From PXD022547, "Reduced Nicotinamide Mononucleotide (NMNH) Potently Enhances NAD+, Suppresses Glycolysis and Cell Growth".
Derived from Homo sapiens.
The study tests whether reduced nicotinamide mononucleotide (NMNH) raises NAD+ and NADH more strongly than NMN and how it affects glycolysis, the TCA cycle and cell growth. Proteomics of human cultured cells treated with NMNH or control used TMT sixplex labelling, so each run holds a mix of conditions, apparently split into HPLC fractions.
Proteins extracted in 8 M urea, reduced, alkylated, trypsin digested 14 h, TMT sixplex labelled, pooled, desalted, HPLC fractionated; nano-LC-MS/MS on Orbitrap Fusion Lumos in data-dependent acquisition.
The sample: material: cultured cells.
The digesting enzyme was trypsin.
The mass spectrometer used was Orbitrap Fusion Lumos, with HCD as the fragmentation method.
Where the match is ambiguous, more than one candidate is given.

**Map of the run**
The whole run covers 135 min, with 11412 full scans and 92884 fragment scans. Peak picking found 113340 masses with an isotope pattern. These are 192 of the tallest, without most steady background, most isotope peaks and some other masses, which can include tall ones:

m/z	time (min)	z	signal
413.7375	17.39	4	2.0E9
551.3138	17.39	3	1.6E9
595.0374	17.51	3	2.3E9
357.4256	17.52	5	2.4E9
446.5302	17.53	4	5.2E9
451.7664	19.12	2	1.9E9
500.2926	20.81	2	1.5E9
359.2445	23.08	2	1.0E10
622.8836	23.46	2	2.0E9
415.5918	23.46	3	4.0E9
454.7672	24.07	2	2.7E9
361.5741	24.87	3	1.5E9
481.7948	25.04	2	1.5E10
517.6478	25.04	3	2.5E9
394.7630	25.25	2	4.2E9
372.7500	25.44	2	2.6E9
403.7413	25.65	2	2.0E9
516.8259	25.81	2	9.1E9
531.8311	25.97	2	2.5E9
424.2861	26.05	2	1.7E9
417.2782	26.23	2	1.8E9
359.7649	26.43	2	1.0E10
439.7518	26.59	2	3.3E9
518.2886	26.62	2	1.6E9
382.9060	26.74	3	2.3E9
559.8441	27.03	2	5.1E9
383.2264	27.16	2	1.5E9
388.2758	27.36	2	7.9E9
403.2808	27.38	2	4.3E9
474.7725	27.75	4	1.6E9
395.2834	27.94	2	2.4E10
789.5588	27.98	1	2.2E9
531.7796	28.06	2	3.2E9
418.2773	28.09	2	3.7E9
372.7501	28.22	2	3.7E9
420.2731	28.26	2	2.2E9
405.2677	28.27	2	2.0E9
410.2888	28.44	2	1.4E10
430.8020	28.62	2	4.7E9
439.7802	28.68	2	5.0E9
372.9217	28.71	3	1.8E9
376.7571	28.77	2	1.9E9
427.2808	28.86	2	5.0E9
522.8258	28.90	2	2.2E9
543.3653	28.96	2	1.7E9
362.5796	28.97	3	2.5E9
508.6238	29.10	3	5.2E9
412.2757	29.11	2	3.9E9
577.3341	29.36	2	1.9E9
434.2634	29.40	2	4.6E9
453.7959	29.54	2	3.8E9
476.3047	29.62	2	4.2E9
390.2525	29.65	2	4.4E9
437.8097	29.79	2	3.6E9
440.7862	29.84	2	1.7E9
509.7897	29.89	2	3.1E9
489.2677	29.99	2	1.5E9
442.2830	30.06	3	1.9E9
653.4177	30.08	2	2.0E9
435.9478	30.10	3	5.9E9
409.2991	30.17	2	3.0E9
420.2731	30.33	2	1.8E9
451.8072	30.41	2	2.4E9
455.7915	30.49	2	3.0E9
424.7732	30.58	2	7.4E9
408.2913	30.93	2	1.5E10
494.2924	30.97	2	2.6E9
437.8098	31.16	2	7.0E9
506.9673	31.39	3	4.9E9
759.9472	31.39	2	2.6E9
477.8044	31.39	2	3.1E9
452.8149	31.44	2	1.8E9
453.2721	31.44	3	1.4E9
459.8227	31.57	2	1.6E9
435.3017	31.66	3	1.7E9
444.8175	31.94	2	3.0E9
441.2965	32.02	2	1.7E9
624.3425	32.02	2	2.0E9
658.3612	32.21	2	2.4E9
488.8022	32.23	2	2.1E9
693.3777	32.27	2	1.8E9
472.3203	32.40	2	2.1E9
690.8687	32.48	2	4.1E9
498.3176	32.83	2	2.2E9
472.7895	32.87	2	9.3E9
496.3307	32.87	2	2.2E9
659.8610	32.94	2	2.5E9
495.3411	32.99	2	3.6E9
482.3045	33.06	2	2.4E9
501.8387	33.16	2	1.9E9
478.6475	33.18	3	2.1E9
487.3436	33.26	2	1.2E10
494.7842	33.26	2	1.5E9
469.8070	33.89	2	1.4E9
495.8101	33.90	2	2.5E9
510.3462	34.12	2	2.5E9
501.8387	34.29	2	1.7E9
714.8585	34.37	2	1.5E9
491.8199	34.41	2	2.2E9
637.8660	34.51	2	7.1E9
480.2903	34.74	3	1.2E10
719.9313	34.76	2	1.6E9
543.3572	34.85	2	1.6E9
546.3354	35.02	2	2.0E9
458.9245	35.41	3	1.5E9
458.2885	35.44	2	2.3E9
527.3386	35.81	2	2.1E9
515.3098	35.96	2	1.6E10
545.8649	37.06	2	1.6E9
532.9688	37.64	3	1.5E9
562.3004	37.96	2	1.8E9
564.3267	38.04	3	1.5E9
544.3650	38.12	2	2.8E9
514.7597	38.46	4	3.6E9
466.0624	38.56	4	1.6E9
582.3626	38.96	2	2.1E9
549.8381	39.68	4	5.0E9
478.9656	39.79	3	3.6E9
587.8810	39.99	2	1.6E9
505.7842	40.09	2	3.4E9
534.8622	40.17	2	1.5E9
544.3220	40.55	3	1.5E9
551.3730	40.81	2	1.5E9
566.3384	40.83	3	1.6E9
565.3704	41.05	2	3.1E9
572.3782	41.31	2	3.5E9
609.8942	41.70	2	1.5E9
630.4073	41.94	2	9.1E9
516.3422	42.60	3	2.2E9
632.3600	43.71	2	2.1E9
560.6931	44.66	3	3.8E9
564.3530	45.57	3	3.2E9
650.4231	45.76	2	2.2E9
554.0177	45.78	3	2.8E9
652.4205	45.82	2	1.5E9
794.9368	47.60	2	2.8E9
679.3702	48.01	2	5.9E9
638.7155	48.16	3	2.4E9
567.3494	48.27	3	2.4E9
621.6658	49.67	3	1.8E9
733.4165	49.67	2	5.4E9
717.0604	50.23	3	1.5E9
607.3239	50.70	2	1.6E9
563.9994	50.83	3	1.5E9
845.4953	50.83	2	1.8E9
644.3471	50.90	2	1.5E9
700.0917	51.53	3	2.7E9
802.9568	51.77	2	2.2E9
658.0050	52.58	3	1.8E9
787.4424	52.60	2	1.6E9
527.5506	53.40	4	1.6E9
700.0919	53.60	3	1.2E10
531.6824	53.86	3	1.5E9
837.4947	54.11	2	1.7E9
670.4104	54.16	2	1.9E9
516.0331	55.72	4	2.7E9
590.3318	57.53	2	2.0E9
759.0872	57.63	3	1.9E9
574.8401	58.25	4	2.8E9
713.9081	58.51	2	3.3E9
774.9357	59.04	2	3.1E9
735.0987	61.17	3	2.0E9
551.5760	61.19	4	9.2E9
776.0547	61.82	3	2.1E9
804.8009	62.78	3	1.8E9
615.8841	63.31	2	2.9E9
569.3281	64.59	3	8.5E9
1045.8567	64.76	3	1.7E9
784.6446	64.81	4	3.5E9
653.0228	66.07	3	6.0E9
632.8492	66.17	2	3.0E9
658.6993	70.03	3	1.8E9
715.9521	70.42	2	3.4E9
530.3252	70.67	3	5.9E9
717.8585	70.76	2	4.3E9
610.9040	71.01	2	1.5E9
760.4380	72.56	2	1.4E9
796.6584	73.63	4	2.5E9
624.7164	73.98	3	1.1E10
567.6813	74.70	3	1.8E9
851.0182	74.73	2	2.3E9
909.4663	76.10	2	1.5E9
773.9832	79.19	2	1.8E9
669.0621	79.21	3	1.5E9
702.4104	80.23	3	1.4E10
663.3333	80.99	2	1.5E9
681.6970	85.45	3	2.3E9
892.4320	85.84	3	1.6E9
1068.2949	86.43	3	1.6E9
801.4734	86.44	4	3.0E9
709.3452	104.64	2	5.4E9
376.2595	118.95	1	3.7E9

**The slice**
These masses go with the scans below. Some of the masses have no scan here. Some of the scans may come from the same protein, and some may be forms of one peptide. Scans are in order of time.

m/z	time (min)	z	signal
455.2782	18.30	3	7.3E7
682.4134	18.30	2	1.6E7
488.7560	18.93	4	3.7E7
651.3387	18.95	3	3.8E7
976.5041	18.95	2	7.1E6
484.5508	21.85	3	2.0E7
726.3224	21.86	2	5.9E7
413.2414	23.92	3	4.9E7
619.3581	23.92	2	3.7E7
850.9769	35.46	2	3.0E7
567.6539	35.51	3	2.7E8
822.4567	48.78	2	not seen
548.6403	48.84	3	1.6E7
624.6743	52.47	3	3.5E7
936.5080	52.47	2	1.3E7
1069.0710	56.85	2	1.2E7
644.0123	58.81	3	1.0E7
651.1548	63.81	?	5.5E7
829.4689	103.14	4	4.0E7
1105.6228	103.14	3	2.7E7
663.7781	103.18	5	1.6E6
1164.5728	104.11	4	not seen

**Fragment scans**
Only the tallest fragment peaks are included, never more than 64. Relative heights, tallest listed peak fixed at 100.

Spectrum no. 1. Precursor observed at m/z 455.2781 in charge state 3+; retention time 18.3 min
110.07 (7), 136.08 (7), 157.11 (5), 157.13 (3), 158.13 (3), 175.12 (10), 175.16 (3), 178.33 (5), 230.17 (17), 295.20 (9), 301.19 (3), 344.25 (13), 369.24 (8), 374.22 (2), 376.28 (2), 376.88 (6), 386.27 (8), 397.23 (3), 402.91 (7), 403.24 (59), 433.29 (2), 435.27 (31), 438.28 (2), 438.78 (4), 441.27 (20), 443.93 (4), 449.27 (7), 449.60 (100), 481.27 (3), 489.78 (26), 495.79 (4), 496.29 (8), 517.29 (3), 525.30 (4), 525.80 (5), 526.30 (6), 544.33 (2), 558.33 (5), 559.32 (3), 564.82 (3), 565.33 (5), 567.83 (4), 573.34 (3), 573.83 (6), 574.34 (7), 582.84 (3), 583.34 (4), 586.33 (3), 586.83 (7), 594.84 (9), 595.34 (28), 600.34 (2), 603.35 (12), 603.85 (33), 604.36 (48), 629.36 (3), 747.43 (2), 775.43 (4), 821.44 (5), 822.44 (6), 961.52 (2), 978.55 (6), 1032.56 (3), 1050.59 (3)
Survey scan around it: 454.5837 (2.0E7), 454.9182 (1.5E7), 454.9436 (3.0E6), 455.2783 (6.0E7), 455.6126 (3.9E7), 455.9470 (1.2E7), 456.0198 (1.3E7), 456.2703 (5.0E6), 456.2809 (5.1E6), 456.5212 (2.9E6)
Fragment annotation: 175.12 (y1+), 295.20 (y3++), 978.55 (y6+), 489.78 (y6++), 386.27 (b1+), 775.43 (b4+), 157.11 (y1-H2O+), 961.52 (y6-NH3+), 481.27 (y6-NH3++), 629.36 (b3-NH3+), 558.33 (b5-NH3++), 747.43 (a4+), 449.27 (precursor-H2O+++), 449.60 (precursor-NH3+++), 544.33 (int EK(tmt)G), 136.08 (imm. Y), 230.17 (cleaved tag)
Sequence: (tmt)-RPYEK(tmt)GR (confidence 85%) or something unlisted (confidence 15%)

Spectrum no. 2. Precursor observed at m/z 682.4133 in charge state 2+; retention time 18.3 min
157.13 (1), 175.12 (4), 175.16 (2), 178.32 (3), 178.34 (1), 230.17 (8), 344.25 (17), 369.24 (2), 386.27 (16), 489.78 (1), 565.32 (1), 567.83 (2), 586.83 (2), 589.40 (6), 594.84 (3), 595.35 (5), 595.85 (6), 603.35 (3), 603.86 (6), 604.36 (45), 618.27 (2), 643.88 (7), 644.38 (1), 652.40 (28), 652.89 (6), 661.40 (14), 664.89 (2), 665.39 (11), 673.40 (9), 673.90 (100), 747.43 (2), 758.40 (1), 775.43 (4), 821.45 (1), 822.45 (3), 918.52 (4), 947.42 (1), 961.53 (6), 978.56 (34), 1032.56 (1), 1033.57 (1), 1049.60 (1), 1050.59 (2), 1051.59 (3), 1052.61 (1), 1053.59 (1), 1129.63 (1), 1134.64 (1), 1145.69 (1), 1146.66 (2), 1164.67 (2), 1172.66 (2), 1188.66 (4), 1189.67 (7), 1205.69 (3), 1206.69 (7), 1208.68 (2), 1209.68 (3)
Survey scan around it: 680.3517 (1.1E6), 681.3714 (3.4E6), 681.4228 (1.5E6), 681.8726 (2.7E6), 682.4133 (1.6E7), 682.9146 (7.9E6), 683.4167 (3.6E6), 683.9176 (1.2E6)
Same neutral mass as scan 1, in a different charge state and at about the same time. The peaks in common include that scan's b1+, b4+, y1+, y6+ and y6++.
Fragment annotation: 175.12 (y1+), 589.40 (y3+), 978.56 (y6+), 489.78 (y6++), 386.27 (b1+), 775.43 (b4+), 961.53 (y6-NH3+), 758.40 (b4-NH3+), 747.43 (a4+), 673.40 (precursor-H2O++), 673.90 (precursor-NH3++), 230.17 (cleaved tag)
Sequence: (tmt)-RPYEK(tmt)GR (confidence 65%) or something unlisted (confidence 35%)

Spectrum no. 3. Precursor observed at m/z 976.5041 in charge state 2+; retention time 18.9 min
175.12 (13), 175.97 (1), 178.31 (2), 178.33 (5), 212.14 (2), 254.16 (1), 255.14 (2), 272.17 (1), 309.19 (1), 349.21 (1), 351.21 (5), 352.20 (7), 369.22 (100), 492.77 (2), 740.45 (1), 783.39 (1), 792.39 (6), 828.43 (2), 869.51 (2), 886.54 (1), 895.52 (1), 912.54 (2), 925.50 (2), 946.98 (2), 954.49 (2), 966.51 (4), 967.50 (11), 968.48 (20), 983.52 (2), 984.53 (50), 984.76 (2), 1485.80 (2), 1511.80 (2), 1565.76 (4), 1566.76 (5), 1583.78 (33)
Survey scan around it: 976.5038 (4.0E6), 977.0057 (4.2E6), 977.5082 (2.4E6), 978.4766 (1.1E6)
Fragment annotation: 175.12 (y1+), 272.17 (y2+), 369.22 (y3+), 968.48 (y10+), 254.16 (b2+), 869.51 (b5+), 984.53 (b6+), 1583.78 (b13+), 792.39 (b13++), 255.14 (y2-NH3+), 351.21 (y3-H2O+), 352.20 (y3-NH3+), 966.51 (b6-H2O+), 1565.76 (b13-H2O+), 1566.76 (b13-NH3+), 783.39 (b13-H2O++), 967.50 (precursor-H2O++), 828.43 (int PK(tmt)EED)
Sequence: RPK(tmt)EEDPATGTGDPPR (confidence 90%)

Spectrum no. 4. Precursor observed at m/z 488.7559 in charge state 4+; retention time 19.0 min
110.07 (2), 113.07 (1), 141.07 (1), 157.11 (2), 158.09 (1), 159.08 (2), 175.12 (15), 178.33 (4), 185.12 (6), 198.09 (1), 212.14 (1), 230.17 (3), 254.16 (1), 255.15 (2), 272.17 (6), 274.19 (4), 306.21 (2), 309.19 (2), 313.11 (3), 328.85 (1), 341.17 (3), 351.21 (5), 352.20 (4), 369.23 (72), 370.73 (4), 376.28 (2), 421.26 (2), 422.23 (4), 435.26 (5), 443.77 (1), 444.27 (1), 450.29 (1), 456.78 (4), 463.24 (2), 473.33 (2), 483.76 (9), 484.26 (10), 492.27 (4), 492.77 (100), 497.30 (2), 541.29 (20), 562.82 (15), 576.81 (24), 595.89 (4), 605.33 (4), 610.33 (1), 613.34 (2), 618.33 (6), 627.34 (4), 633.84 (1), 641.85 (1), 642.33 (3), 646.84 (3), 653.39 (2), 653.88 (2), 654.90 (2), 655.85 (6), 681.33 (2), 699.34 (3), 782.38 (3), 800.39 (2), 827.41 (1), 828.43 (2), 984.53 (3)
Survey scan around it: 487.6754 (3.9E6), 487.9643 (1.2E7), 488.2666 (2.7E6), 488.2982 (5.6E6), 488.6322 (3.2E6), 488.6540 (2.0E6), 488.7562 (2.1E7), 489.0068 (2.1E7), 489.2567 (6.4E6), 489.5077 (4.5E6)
The same neutral mass as scan 3, in a different charge state and at about the same time. Recurring here: that scan's b2+, b6+, y1+, y2+ and y3+.
Fragment annotation: 175.12 (y1+), 272.17 (y2+), 369.23 (y3+), 185.12 (y3++), 699.34 (y7+), 800.39 (y8+), 254.16 (b2+), 306.21 (b3++), 370.73 (b4++), 435.26 (b5++), 984.53 (b6+), 492.77 (b6++), 328.85 (b6+++), 541.29 (b7++), 576.81 (b8++), 627.34 (b9++), 655.85 (b10++), 157.11 (y1-H2O+), 158.09 (y1-NH3+), 255.15 (y2-NH3+), 351.21 (y3-H2O+), 352.20 (y3-NH3+), 681.33 (y7-H2O+), 341.17 (y7-H2O++), 782.38 (y8-H2O+), 483.76 (b6-H2O++), 618.33 (b9-H2O++), 646.84 (b10-H2O++), 141.07 (int TG-H2O), 159.08 (int TG), 828.43 (int PK(tmt)EED), 230.17 (cleaved tag)
Sequence: RPK(tmt)EEDPATGTGDPPR (confidence 99%)

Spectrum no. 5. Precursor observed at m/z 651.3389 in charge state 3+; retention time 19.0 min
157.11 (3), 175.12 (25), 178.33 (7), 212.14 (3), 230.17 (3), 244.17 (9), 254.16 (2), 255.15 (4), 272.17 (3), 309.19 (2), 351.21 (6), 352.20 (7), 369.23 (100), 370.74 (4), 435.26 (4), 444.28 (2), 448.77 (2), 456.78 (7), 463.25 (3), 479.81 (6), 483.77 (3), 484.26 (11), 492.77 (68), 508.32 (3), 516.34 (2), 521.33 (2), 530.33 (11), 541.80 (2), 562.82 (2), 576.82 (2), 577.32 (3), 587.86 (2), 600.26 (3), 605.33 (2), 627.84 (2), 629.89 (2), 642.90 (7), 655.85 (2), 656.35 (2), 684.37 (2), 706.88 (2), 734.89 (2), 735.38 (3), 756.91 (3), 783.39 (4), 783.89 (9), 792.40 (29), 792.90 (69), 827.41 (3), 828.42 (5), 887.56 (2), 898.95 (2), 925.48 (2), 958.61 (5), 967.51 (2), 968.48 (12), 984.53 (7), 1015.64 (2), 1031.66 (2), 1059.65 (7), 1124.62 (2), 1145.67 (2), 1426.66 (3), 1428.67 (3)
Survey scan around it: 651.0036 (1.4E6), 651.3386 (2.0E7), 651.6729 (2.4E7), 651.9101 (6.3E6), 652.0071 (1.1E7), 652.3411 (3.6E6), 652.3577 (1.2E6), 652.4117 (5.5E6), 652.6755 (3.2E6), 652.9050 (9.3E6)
The same neutral mass as scan 4, in a different charge state and at about the same time. Shared peaks include scan 4's b5++, b6+, b6++, b8++, b10++, y1+, y2+ and y3+.
Fragment annotation: 175.12 (y1+), 272.17 (y2+), 369.23 (y3+), 968.48 (y10+), 254.16 (b2+), 370.74 (b4++), 435.26 (b5++), 984.53 (b6+), 492.77 (b6++), 576.82 (b8++), 655.85 (b10++), 734.89 (b12++), 792.40 (b13++), 157.11 (y1-H2O+), 255.15 (y2-NH3+), 351.21 (y3-H2O+), 352.20 (y3-NH3+), 967.51 (b6-NH3+), 483.77 (b6-H2O++), 783.39 (b13-H2O++), 783.89 (b13-NH3++), 925.48 (int PK(tmt)EEDP), 230.17 (cleaved tag), 577.32 (b8++ iso1), 656.35 (b10++ iso1)
Sequence: RPK(tmt)EEDPATGTGDPPR (confidence 99%)

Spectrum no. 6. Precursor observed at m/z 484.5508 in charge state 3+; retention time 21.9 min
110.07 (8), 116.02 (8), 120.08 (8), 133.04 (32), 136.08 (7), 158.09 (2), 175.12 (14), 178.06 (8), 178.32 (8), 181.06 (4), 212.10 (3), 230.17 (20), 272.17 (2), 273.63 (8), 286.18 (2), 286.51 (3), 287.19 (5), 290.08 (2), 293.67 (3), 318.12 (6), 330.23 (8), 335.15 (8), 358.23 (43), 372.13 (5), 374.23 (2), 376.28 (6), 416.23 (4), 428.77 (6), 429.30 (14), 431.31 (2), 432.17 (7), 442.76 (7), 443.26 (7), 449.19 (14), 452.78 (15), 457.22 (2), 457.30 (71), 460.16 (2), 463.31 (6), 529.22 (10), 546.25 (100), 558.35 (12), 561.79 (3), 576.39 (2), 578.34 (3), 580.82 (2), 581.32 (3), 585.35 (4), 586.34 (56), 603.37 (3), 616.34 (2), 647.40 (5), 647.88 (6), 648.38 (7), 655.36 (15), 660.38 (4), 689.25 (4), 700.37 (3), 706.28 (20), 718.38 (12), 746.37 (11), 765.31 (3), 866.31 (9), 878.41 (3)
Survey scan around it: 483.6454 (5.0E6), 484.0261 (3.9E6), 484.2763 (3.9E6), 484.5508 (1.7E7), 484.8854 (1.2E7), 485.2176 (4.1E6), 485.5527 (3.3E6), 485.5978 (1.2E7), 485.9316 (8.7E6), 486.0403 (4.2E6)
Fragment annotation: 175.12 (y1+), 335.15 (y2+), 449.19 (y3+), 546.25 (y4+), 273.63 (y4++), 706.28 (y5+), 866.31 (y6+), 287.19 (b1+), 358.23 (b2+), 457.30 (b3+), 586.34 (b4+), 746.37 (b5+), 158.09 (y1-NH3+), 318.12 (y2-NH3+), 432.17 (y3-NH3+), 529.22 (y4-NH3+), 689.25 (y5-NH3+), 330.23 (a2+), 429.30 (a3+), 558.35 (a4+), 718.38 (a5+), 212.10 (int PN), 290.08 (int EC(cam)), 372.13 (int C(cam)PN), 133.04 (imm. C(cam)), 230.17 (cleaved tag)
Sequence: (tmt)-GAVEC(cam)C(cam)PNC(cam)R (confidence 99%)

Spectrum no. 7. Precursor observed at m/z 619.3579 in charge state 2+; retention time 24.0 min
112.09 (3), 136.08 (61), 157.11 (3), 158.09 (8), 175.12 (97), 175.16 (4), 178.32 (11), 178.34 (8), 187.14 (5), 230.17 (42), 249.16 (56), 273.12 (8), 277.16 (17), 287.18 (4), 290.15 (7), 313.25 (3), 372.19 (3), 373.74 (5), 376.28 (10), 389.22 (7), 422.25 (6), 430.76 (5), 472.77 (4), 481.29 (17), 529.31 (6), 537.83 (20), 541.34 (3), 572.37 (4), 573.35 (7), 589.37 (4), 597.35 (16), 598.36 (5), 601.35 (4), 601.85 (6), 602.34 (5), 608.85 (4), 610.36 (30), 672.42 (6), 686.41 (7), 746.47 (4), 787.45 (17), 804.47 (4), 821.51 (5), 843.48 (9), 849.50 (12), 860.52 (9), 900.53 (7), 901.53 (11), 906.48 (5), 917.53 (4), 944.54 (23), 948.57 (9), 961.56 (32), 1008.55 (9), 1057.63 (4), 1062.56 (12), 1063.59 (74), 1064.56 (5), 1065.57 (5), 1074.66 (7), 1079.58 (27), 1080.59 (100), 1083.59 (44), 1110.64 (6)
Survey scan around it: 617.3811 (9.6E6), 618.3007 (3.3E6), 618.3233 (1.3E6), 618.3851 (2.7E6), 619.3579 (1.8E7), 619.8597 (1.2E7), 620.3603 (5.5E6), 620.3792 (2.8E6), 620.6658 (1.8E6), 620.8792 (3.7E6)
Fragment annotation: 175.12 (y1+), 290.15 (y2+), 389.22 (y3+), 746.47 (y4+), 373.74 (y4++), 860.52 (y5+), 430.76 (y5++), 961.56 (y6+), 481.29 (y6++), 1074.66 (y7+), 537.83 (y7++), 277.16 (b2+), 849.50 (b5+), 948.57 (b6+), 1063.59 (b7+), 157.11 (y1-H2O+), 158.09 (y1-NH3+), 273.12 (y2-NH3+), 372.19 (y3-NH3+), 843.48 (y5-NH3+), 422.25 (y5-NH3++), 944.54 (y6-NH3+), 472.77 (y6-NH3++), 1057.63 (y7-NH3+), 529.31 (y7-NH3++), 249.16 (a2+), 821.51 (a5+), 610.36 (precursor-H2O++), 573.35 (int TNK(tmt)), 112.09 (imm. R-NH3), 136.08 (imm. Y), 230.17 (cleaved tag)
Sequence: YLTNK(tmt)VDR (confidence 99%)

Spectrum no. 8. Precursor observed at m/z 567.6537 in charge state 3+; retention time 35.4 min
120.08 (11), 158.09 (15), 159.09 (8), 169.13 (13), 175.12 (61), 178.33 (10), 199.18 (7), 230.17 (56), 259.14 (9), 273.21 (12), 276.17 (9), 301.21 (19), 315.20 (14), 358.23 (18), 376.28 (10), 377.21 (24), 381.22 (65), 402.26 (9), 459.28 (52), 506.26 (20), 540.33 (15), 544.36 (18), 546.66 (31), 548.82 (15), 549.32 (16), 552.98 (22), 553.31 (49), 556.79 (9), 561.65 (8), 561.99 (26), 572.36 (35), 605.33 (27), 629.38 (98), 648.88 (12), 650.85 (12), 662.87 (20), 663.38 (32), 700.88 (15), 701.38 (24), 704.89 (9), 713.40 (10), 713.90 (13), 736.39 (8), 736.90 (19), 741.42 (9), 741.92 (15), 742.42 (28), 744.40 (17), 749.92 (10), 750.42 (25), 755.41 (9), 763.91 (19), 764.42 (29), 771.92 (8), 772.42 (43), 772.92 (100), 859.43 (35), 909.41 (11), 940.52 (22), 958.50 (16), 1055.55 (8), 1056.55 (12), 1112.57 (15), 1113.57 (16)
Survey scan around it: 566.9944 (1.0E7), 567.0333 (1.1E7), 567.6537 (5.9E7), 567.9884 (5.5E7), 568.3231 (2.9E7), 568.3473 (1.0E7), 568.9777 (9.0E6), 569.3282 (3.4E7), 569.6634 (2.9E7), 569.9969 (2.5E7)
Fragment annotation: 175.12 (y1+), 276.17 (y2+), 377.21 (y3+), 506.26 (y4+), 605.33 (y5+), 381.22 (y6++), 700.88 (y13++), 301.21 (b1+), 402.26 (b2+), 459.28 (b3+), 572.36 (b4+), 629.38 (b5+), 940.52 (b8+), 548.82 (b9++), 662.87 (b11++), 713.40 (b12++), 158.09 (y1-NH3+), 259.14 (y2-NH3+), 744.40 (y6-NH3+), 859.43 (y7-NH3+), 958.50 (y8-NH3+), 1055.55 (y9-NH3+), 1112.57 (y10-NH3+), 556.79 (y10-NH3++), 755.41 (b13-NH3++), 273.21 (a1+), 544.36 (a4+), 561.65 (precursor-H2O+++), 230.17 (cleaved tag), 549.32 (b9++ iso1), 701.38 (y13++ iso1), 713.90 (b12++ iso1), 1113.57 (y10-NH3+ iso1)
Sequence: (tmt)-ATGLGPVDRVETTR (confidence 99%)

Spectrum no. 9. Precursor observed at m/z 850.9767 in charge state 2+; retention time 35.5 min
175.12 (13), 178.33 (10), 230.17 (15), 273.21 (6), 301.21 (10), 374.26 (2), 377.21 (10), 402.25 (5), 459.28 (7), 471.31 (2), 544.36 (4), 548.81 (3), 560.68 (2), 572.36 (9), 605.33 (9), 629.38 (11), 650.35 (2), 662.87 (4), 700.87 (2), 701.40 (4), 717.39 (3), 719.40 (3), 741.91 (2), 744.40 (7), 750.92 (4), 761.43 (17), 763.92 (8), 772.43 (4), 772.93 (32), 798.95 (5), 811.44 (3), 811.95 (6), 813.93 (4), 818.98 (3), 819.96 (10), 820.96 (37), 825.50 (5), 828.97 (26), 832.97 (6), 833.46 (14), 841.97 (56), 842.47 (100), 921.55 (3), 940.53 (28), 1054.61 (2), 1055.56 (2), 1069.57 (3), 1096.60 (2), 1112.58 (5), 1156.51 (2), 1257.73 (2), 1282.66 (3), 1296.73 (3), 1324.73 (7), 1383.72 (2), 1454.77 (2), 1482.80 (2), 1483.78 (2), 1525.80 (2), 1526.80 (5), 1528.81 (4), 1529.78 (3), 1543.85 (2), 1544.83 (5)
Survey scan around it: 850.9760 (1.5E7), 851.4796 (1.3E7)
Same neutral mass as scan 8, at another charge and at about the same time. The peaks in common include that scan's b5+, b8+, b9++, b11++, y1+, y3+, y5+ and y13++.
Fragment annotation: 175.12 (y1+), 377.21 (y3+), 605.33 (y5+), 761.43 (y6+), 650.35 (y12++), 700.87 (y13++), 301.21 (b1+), 402.25 (b2+), 459.28 (b3+), 572.36 (b4+), 629.38 (b5+), 825.50 (b7+), 940.53 (b8+), 548.81 (b9++), 1324.73 (b11+), 662.87 (b11++), 763.92 (b13++), 744.40 (y6-NH3+), 1055.56 (y9-NH3+), 1112.58 (y10-NH3+), 1282.66 (y12-NH3+), 1383.72 (y13-NH3+), 273.21 (a1+), 374.26 (a2+), 544.36 (a4+), 841.97 (precursor-H2O++), 842.47 (precursor-NH3++), 230.17 (cleaved tag)
Sequence: (tmt)-ATGLGPVDRVETTR (confidence 99%)

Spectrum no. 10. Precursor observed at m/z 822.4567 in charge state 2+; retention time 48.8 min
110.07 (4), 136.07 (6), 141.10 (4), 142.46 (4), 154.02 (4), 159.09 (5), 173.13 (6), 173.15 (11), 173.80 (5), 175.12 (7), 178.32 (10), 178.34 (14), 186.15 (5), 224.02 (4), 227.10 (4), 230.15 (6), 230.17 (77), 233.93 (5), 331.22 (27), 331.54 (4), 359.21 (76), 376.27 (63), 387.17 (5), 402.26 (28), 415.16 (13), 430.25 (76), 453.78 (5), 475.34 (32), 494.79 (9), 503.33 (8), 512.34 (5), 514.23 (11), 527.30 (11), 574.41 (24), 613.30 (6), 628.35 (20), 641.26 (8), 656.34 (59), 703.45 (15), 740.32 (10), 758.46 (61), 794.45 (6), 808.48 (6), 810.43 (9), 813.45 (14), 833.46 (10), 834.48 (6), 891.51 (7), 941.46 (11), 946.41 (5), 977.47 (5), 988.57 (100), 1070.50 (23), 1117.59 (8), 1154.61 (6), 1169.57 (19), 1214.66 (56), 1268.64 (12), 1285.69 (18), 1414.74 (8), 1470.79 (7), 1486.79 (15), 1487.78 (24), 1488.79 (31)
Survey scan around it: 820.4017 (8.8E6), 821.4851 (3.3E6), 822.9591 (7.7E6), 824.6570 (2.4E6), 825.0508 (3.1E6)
Fragment annotation: 376.27 (y1+), 475.34 (y2+), 574.41 (y3+), 703.45 (y4+), 891.51 (y6+), 988.57 (y7+), 494.79 (y7++), 1214.66 (y9+), 1285.69 (y10+), 359.21 (b1+), 430.25 (b2+), 527.30 (b3+), 656.34 (b4+), 941.46 (b7+), 1070.50 (b8+), 1169.57 (b9+), 1268.64 (b10+), 331.22 (a1+), 402.26 (a2+), 628.35 (a4+), 813.45 (precursor-H2O++), 227.10 (int PE), 415.16 (int EPGM), 514.23 (int PGMEV), 613.30 (int PGMEVV), 641.26 (int PEPGME), 230.17 (cleaved tag)
Sequence: (tmt)-EAPEPGMEVVK(tmt) (confidence 99%)

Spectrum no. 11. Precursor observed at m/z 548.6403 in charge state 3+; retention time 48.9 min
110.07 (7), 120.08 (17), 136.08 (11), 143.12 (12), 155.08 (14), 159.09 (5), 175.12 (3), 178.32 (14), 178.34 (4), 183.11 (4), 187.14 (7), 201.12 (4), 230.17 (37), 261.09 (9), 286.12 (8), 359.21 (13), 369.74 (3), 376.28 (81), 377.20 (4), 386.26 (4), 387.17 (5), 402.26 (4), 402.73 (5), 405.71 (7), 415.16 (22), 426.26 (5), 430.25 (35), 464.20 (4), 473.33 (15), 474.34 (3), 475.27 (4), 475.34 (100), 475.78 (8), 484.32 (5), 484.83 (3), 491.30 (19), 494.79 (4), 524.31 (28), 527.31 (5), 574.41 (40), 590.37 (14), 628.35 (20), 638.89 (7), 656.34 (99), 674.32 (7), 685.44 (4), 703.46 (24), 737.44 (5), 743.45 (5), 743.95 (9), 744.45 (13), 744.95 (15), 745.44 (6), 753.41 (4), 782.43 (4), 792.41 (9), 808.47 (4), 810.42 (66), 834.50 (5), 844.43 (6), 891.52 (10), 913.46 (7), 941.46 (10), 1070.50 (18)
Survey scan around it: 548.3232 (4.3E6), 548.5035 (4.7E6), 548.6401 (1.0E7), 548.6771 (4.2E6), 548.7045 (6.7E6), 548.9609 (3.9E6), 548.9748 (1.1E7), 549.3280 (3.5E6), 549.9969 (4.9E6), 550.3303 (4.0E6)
Same neutral mass as scan 10, at another charge and at about the same time. Shared peaks include scan 10's b7+, b8+, y1+, y2+, y3+, y4+, y6+ and y7++.
Fragment annotation: 376.28 (y1+), 475.34 (y2+), 574.41 (y3+), 703.46 (y4+), 834.50 (y5+), 891.52 (y6+), 494.79 (y7++), 359.21 (b1+), 430.25 (b2+), 527.31 (b3+), 656.34 (b4+), 810.42 (b6+), 941.46 (b7+), 1070.50 (b8+), 685.44 (y4-H2O+), 792.41 (b6-H2O+), 402.26 (a2+), 628.35 (a4+), 782.43 (a6+), 913.46 (a7+), 155.08 (int PG), 261.09 (int ME), 286.12 (int PGM), 415.16 (int EPGM), 230.17 (cleaved tag)
Sequence: (tmt)-EAPEPGMEVVK(tmt) (confidence 99%)

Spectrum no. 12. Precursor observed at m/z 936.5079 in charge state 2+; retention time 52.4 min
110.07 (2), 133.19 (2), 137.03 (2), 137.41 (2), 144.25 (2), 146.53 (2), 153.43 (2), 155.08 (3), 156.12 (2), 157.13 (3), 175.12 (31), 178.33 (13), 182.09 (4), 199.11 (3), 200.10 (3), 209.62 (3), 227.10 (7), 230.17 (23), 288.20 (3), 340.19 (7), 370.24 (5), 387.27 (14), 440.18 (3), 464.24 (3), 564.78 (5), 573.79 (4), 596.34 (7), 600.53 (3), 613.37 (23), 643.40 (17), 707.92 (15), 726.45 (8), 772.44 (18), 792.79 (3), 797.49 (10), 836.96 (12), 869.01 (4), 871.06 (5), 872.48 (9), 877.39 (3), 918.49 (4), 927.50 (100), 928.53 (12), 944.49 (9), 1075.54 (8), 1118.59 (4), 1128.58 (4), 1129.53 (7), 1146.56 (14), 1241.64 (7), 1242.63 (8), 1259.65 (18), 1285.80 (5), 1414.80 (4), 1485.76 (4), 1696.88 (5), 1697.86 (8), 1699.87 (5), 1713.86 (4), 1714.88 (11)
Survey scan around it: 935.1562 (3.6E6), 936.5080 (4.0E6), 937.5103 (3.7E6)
Fragment annotation: 175.12 (y1+), 387.27 (y3+), 613.37 (y5+), 726.45 (y6+), 797.49 (y7+), 928.53 (y8+), 1285.80 (y9+), 643.40 (y9++), 707.92 (y10++), 772.44 (y11++), 836.96 (y12++), 872.48 (y13++), 200.10 (b2+), 944.49 (b6+), 1075.54 (b7+), 1146.56 (b8+), 573.79 (b8++), 1259.65 (b9+), 1485.76 (b11+), 370.24 (y3-NH3+), 596.34 (y5-NH3+), 182.09 (b2-H2O+), 440.18 (b4-H2O+), 1128.58 (b8-H2O+), 1129.53 (b8-NH3+), 564.78 (b8-H2O++), 1241.64 (b9-H2O+), 1242.63 (b9-NH3+), 927.50 (precursor-H2O++), 199.11 (int PE-CO), 227.10 (int PE), 340.19 (int LPE), 230.17 (cleaved tag)
Sequence: QAEEEK(tmt)MALPELVR (confidence 99%)

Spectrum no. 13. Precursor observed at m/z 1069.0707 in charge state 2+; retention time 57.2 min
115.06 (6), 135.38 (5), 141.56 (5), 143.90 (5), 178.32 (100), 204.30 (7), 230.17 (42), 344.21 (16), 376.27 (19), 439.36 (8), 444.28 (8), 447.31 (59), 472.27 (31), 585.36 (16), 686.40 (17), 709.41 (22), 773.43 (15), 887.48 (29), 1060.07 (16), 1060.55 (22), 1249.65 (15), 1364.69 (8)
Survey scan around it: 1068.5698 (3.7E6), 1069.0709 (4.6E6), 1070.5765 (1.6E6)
Fragment annotation: -
Sequence: no confident match

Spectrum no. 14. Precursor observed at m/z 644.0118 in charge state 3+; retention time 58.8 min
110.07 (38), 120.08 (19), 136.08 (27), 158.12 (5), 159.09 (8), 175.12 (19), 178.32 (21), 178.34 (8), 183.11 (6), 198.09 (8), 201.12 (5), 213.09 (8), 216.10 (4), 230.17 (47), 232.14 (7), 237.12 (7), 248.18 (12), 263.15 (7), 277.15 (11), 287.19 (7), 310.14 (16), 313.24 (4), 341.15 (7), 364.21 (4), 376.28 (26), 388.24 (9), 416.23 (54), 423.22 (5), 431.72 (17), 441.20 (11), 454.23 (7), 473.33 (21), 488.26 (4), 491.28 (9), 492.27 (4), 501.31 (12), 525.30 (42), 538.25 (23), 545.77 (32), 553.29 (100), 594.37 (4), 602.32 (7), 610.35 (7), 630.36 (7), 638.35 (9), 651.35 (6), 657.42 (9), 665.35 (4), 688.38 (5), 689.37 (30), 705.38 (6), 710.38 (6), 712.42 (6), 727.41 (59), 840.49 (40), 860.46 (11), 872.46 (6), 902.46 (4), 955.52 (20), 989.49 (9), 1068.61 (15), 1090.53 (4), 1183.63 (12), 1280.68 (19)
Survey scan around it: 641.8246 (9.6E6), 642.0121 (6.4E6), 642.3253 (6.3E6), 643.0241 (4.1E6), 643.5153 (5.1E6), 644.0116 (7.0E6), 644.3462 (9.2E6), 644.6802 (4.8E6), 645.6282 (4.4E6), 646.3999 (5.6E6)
Fragment annotation: 175.12 (y1+), 501.31 (y4+), 630.36 (y5+), 727.41 (y6+), 364.21 (y6++), 840.49 (y7+), 955.52 (y8+), 1068.61 (y9+), 1183.63 (y10+), 1280.68 (y11+), 689.37 (y12++), 287.19 (b1+), 416.23 (b2+), 553.29 (b3+), 277.15 (b3++), 431.72 (b6++), 488.26 (b7++), 1090.53 (b8+), 545.77 (b8++), 602.32 (b9++), 710.38 (y6-NH3+), 388.24 (a2+), 525.30 (a3+), 213.09 (int PD), 310.14 (int PPD), 341.15 (int PEN), 423.22 (int PPDL), 441.20 (int PDLD), 454.23 (int LPEN), 538.25 (int PPDLD), 110.07 (imm. H), 230.17 (cleaved tag)
Sequence: (tmt)-GEHPPDLDLPENLVR (confidence 99%)

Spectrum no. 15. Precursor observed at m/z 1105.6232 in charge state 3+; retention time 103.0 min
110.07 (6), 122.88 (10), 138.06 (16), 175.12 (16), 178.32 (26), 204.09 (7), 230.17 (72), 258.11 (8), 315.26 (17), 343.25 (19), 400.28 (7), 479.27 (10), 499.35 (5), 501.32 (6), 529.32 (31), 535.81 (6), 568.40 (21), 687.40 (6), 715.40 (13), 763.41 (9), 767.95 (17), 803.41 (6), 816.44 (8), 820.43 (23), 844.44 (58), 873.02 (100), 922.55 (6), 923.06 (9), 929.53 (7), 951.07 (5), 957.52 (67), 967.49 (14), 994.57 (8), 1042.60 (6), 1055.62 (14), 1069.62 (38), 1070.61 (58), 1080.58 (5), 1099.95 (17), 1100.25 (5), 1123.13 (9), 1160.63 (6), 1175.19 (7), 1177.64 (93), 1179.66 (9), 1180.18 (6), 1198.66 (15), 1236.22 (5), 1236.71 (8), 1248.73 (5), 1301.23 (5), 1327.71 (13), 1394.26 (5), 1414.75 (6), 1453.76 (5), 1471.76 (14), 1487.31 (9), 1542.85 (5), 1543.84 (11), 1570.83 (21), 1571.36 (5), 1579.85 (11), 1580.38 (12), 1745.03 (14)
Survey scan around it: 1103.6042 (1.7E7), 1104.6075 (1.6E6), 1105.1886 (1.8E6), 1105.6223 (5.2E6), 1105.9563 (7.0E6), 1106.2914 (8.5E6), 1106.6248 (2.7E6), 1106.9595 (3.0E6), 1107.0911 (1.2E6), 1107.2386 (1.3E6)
Fragment annotation: 175.12 (y1+), 763.41 (y7+), 820.43 (y8+), 967.49 (y9+), 1080.58 (y10+), 1177.64 (y11+), 767.95 (y12++), 1745.03 (y14+), 873.02 (y14++), 922.55 (y15++), 951.07 (y16++), 994.57 (y17++), 1123.13 (y19++), 1179.66 (y20++), 1236.22 (y21++), 343.25 (b1+), 400.28 (b2+), 529.32 (b3+), 715.40 (b4+), 844.44 (b5+), 957.52 (b6+), 1070.61 (b7+), 1198.66 (b8+), 1327.71 (b9+), 1414.75 (b10+), 1471.76 (b11+), 1570.83 (b12+), 1069.62 (b15++), 803.41 (y8-NH3+), 1453.76 (b11-H2O+), 315.26 (a1+), 501.32 (a3+), 687.40 (a4+), 816.44 (a5+), 929.53 (a6+), 1099.95 (precursor-NH3+++), 258.11 (int QE), 568.40 (int PLK(tmt)), 230.17 (cleaved tag)
Sequence: (tmt)-IGEWELIQESGVPLK(tmt)PLFGPGYTGIR (confidence 99%)

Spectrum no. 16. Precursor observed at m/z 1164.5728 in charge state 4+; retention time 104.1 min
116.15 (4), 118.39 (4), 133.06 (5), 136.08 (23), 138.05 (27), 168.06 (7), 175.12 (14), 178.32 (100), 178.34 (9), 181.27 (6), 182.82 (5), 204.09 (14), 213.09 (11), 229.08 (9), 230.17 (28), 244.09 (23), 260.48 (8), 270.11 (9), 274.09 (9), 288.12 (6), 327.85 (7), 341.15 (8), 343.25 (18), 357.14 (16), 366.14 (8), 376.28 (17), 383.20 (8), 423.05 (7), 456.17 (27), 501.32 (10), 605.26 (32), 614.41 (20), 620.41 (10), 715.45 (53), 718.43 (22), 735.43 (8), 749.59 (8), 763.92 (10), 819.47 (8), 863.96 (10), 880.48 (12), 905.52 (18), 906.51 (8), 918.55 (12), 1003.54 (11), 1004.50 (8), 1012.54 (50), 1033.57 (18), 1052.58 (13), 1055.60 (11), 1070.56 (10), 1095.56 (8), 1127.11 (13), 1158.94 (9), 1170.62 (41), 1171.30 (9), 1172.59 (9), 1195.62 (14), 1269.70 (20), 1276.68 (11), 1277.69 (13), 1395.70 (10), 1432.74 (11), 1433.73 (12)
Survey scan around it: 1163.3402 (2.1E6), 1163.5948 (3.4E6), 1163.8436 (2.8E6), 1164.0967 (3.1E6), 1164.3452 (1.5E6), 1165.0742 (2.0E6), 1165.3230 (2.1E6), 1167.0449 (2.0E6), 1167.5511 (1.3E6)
Fragment annotation: 376.28 (y1+), 620.41 (y3+), 735.43 (y4+), 905.52 (y6+), 1052.58 (y7+), 1276.68 (y9+), 763.92 (y11++), 863.96 (y13++), 1012.54 (y16++), 343.25 (b1+), 501.32 (b3+), 614.41 (b4+), 715.45 (b5+), 1055.60 (b9+), 1170.62 (b10+), 1269.70 (b11+), 1432.74 (b12+), 1003.54 (y16-H2O++), 244.09 (int DGA), 270.11 (int PDG), 341.15 (int PDGA), 456.17 (int PDGAD), 136.08 (imm. Y), 230.17 (cleaved tag), 1277.69 (y9+ iso1)
Sequence: (tmt)-LGTITPDGADVYSYDEDDM(ox)VLDPSLAEHLSHFGIDMLK(tmt) isolated at M+1 (confidence 90%)

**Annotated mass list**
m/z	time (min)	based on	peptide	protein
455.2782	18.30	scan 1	(tmt)-RPYEK(tmt)GR	DNAJA1
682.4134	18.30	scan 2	(tmt)-RPYEK(tmt)GR (uncertain)	DNAJA1, if the peptide is right
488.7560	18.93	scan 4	RPK(tmt)EEDPATGTGDPPR	USP5
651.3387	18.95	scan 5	RPK(tmt)EEDPATGTGDPPR	USP5
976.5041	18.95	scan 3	RPK(tmt)EEDPATGTGDPPR	USP5
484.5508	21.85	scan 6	(tmt)-GAVEC(cam)C(cam)PNC(cam)R	DNAJA1
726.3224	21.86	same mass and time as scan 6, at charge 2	(tmt)-GAVEC(cam)C(cam)PNC(cam)R	DNAJA1
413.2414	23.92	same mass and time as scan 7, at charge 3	YLTNK(tmt)VDR	PFAS
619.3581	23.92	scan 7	YLTNK(tmt)VDR	PFAS
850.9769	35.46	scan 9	(tmt)-ATGLGPVDRVETTR	PFAS
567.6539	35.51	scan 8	(tmt)-ATGLGPVDRVETTR	PFAS
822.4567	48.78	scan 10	(tmt)-EAPEPGMEVVK(tmt)	PFAS
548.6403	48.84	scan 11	(tmt)-EAPEPGMEVVK(tmt)	PFAS
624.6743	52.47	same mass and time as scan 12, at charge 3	QAEEEK(tmt)MALPELVR	USP5
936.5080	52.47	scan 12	QAEEEK(tmt)MALPELVR	USP5
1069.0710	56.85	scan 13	unassigned	-
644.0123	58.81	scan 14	(tmt)-GEHPPDLDLPENLVR	PFAS
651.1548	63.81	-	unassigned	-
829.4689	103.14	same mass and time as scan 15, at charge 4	(tmt)-IGEWELIQESGVPLK(tmt)PLFGPGYTGIR	USP5
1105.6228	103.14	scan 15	(tmt)-IGEWELIQESGVPLK(tmt)PLFGPGYTGIR	USP5
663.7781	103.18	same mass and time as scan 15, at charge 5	(tmt)-IGEWELIQESGVPLK(tmt)PLFGPGYTGIR	USP5
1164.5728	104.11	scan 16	(tmt)-LGTITPDGADVYSYDEDDM(ox)VLDPSLAEHLSHFGIDMLK(tmt) isolated at M+1	USP5

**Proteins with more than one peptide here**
- Scans 1 and 6: 2 peptides of DnaJ homolog subfamily A member 1 (DNAJA1, P31689). These scans cover residues 145-154 and 313-319 of its 397 residues. Scan 2 may belong here too.
- Scans 3, 4, 5, 12, 15 and 16: 4 peptides of Ubiquitin carboxyl-terminal hydrolase 5 (USP5, P45974). These scans cover residues 78-93, 248-285, 304-329 and 511-524 of its 858 residues.
- Scans 7, 8, 9, 10, 11 and 14: 4 peptides of Phosphoribosylformylglycinamidine synthase (PFAS, O15067). These scans cover residues 110-123, 441-451, 679-686 and 876-890 of its 1338 residues.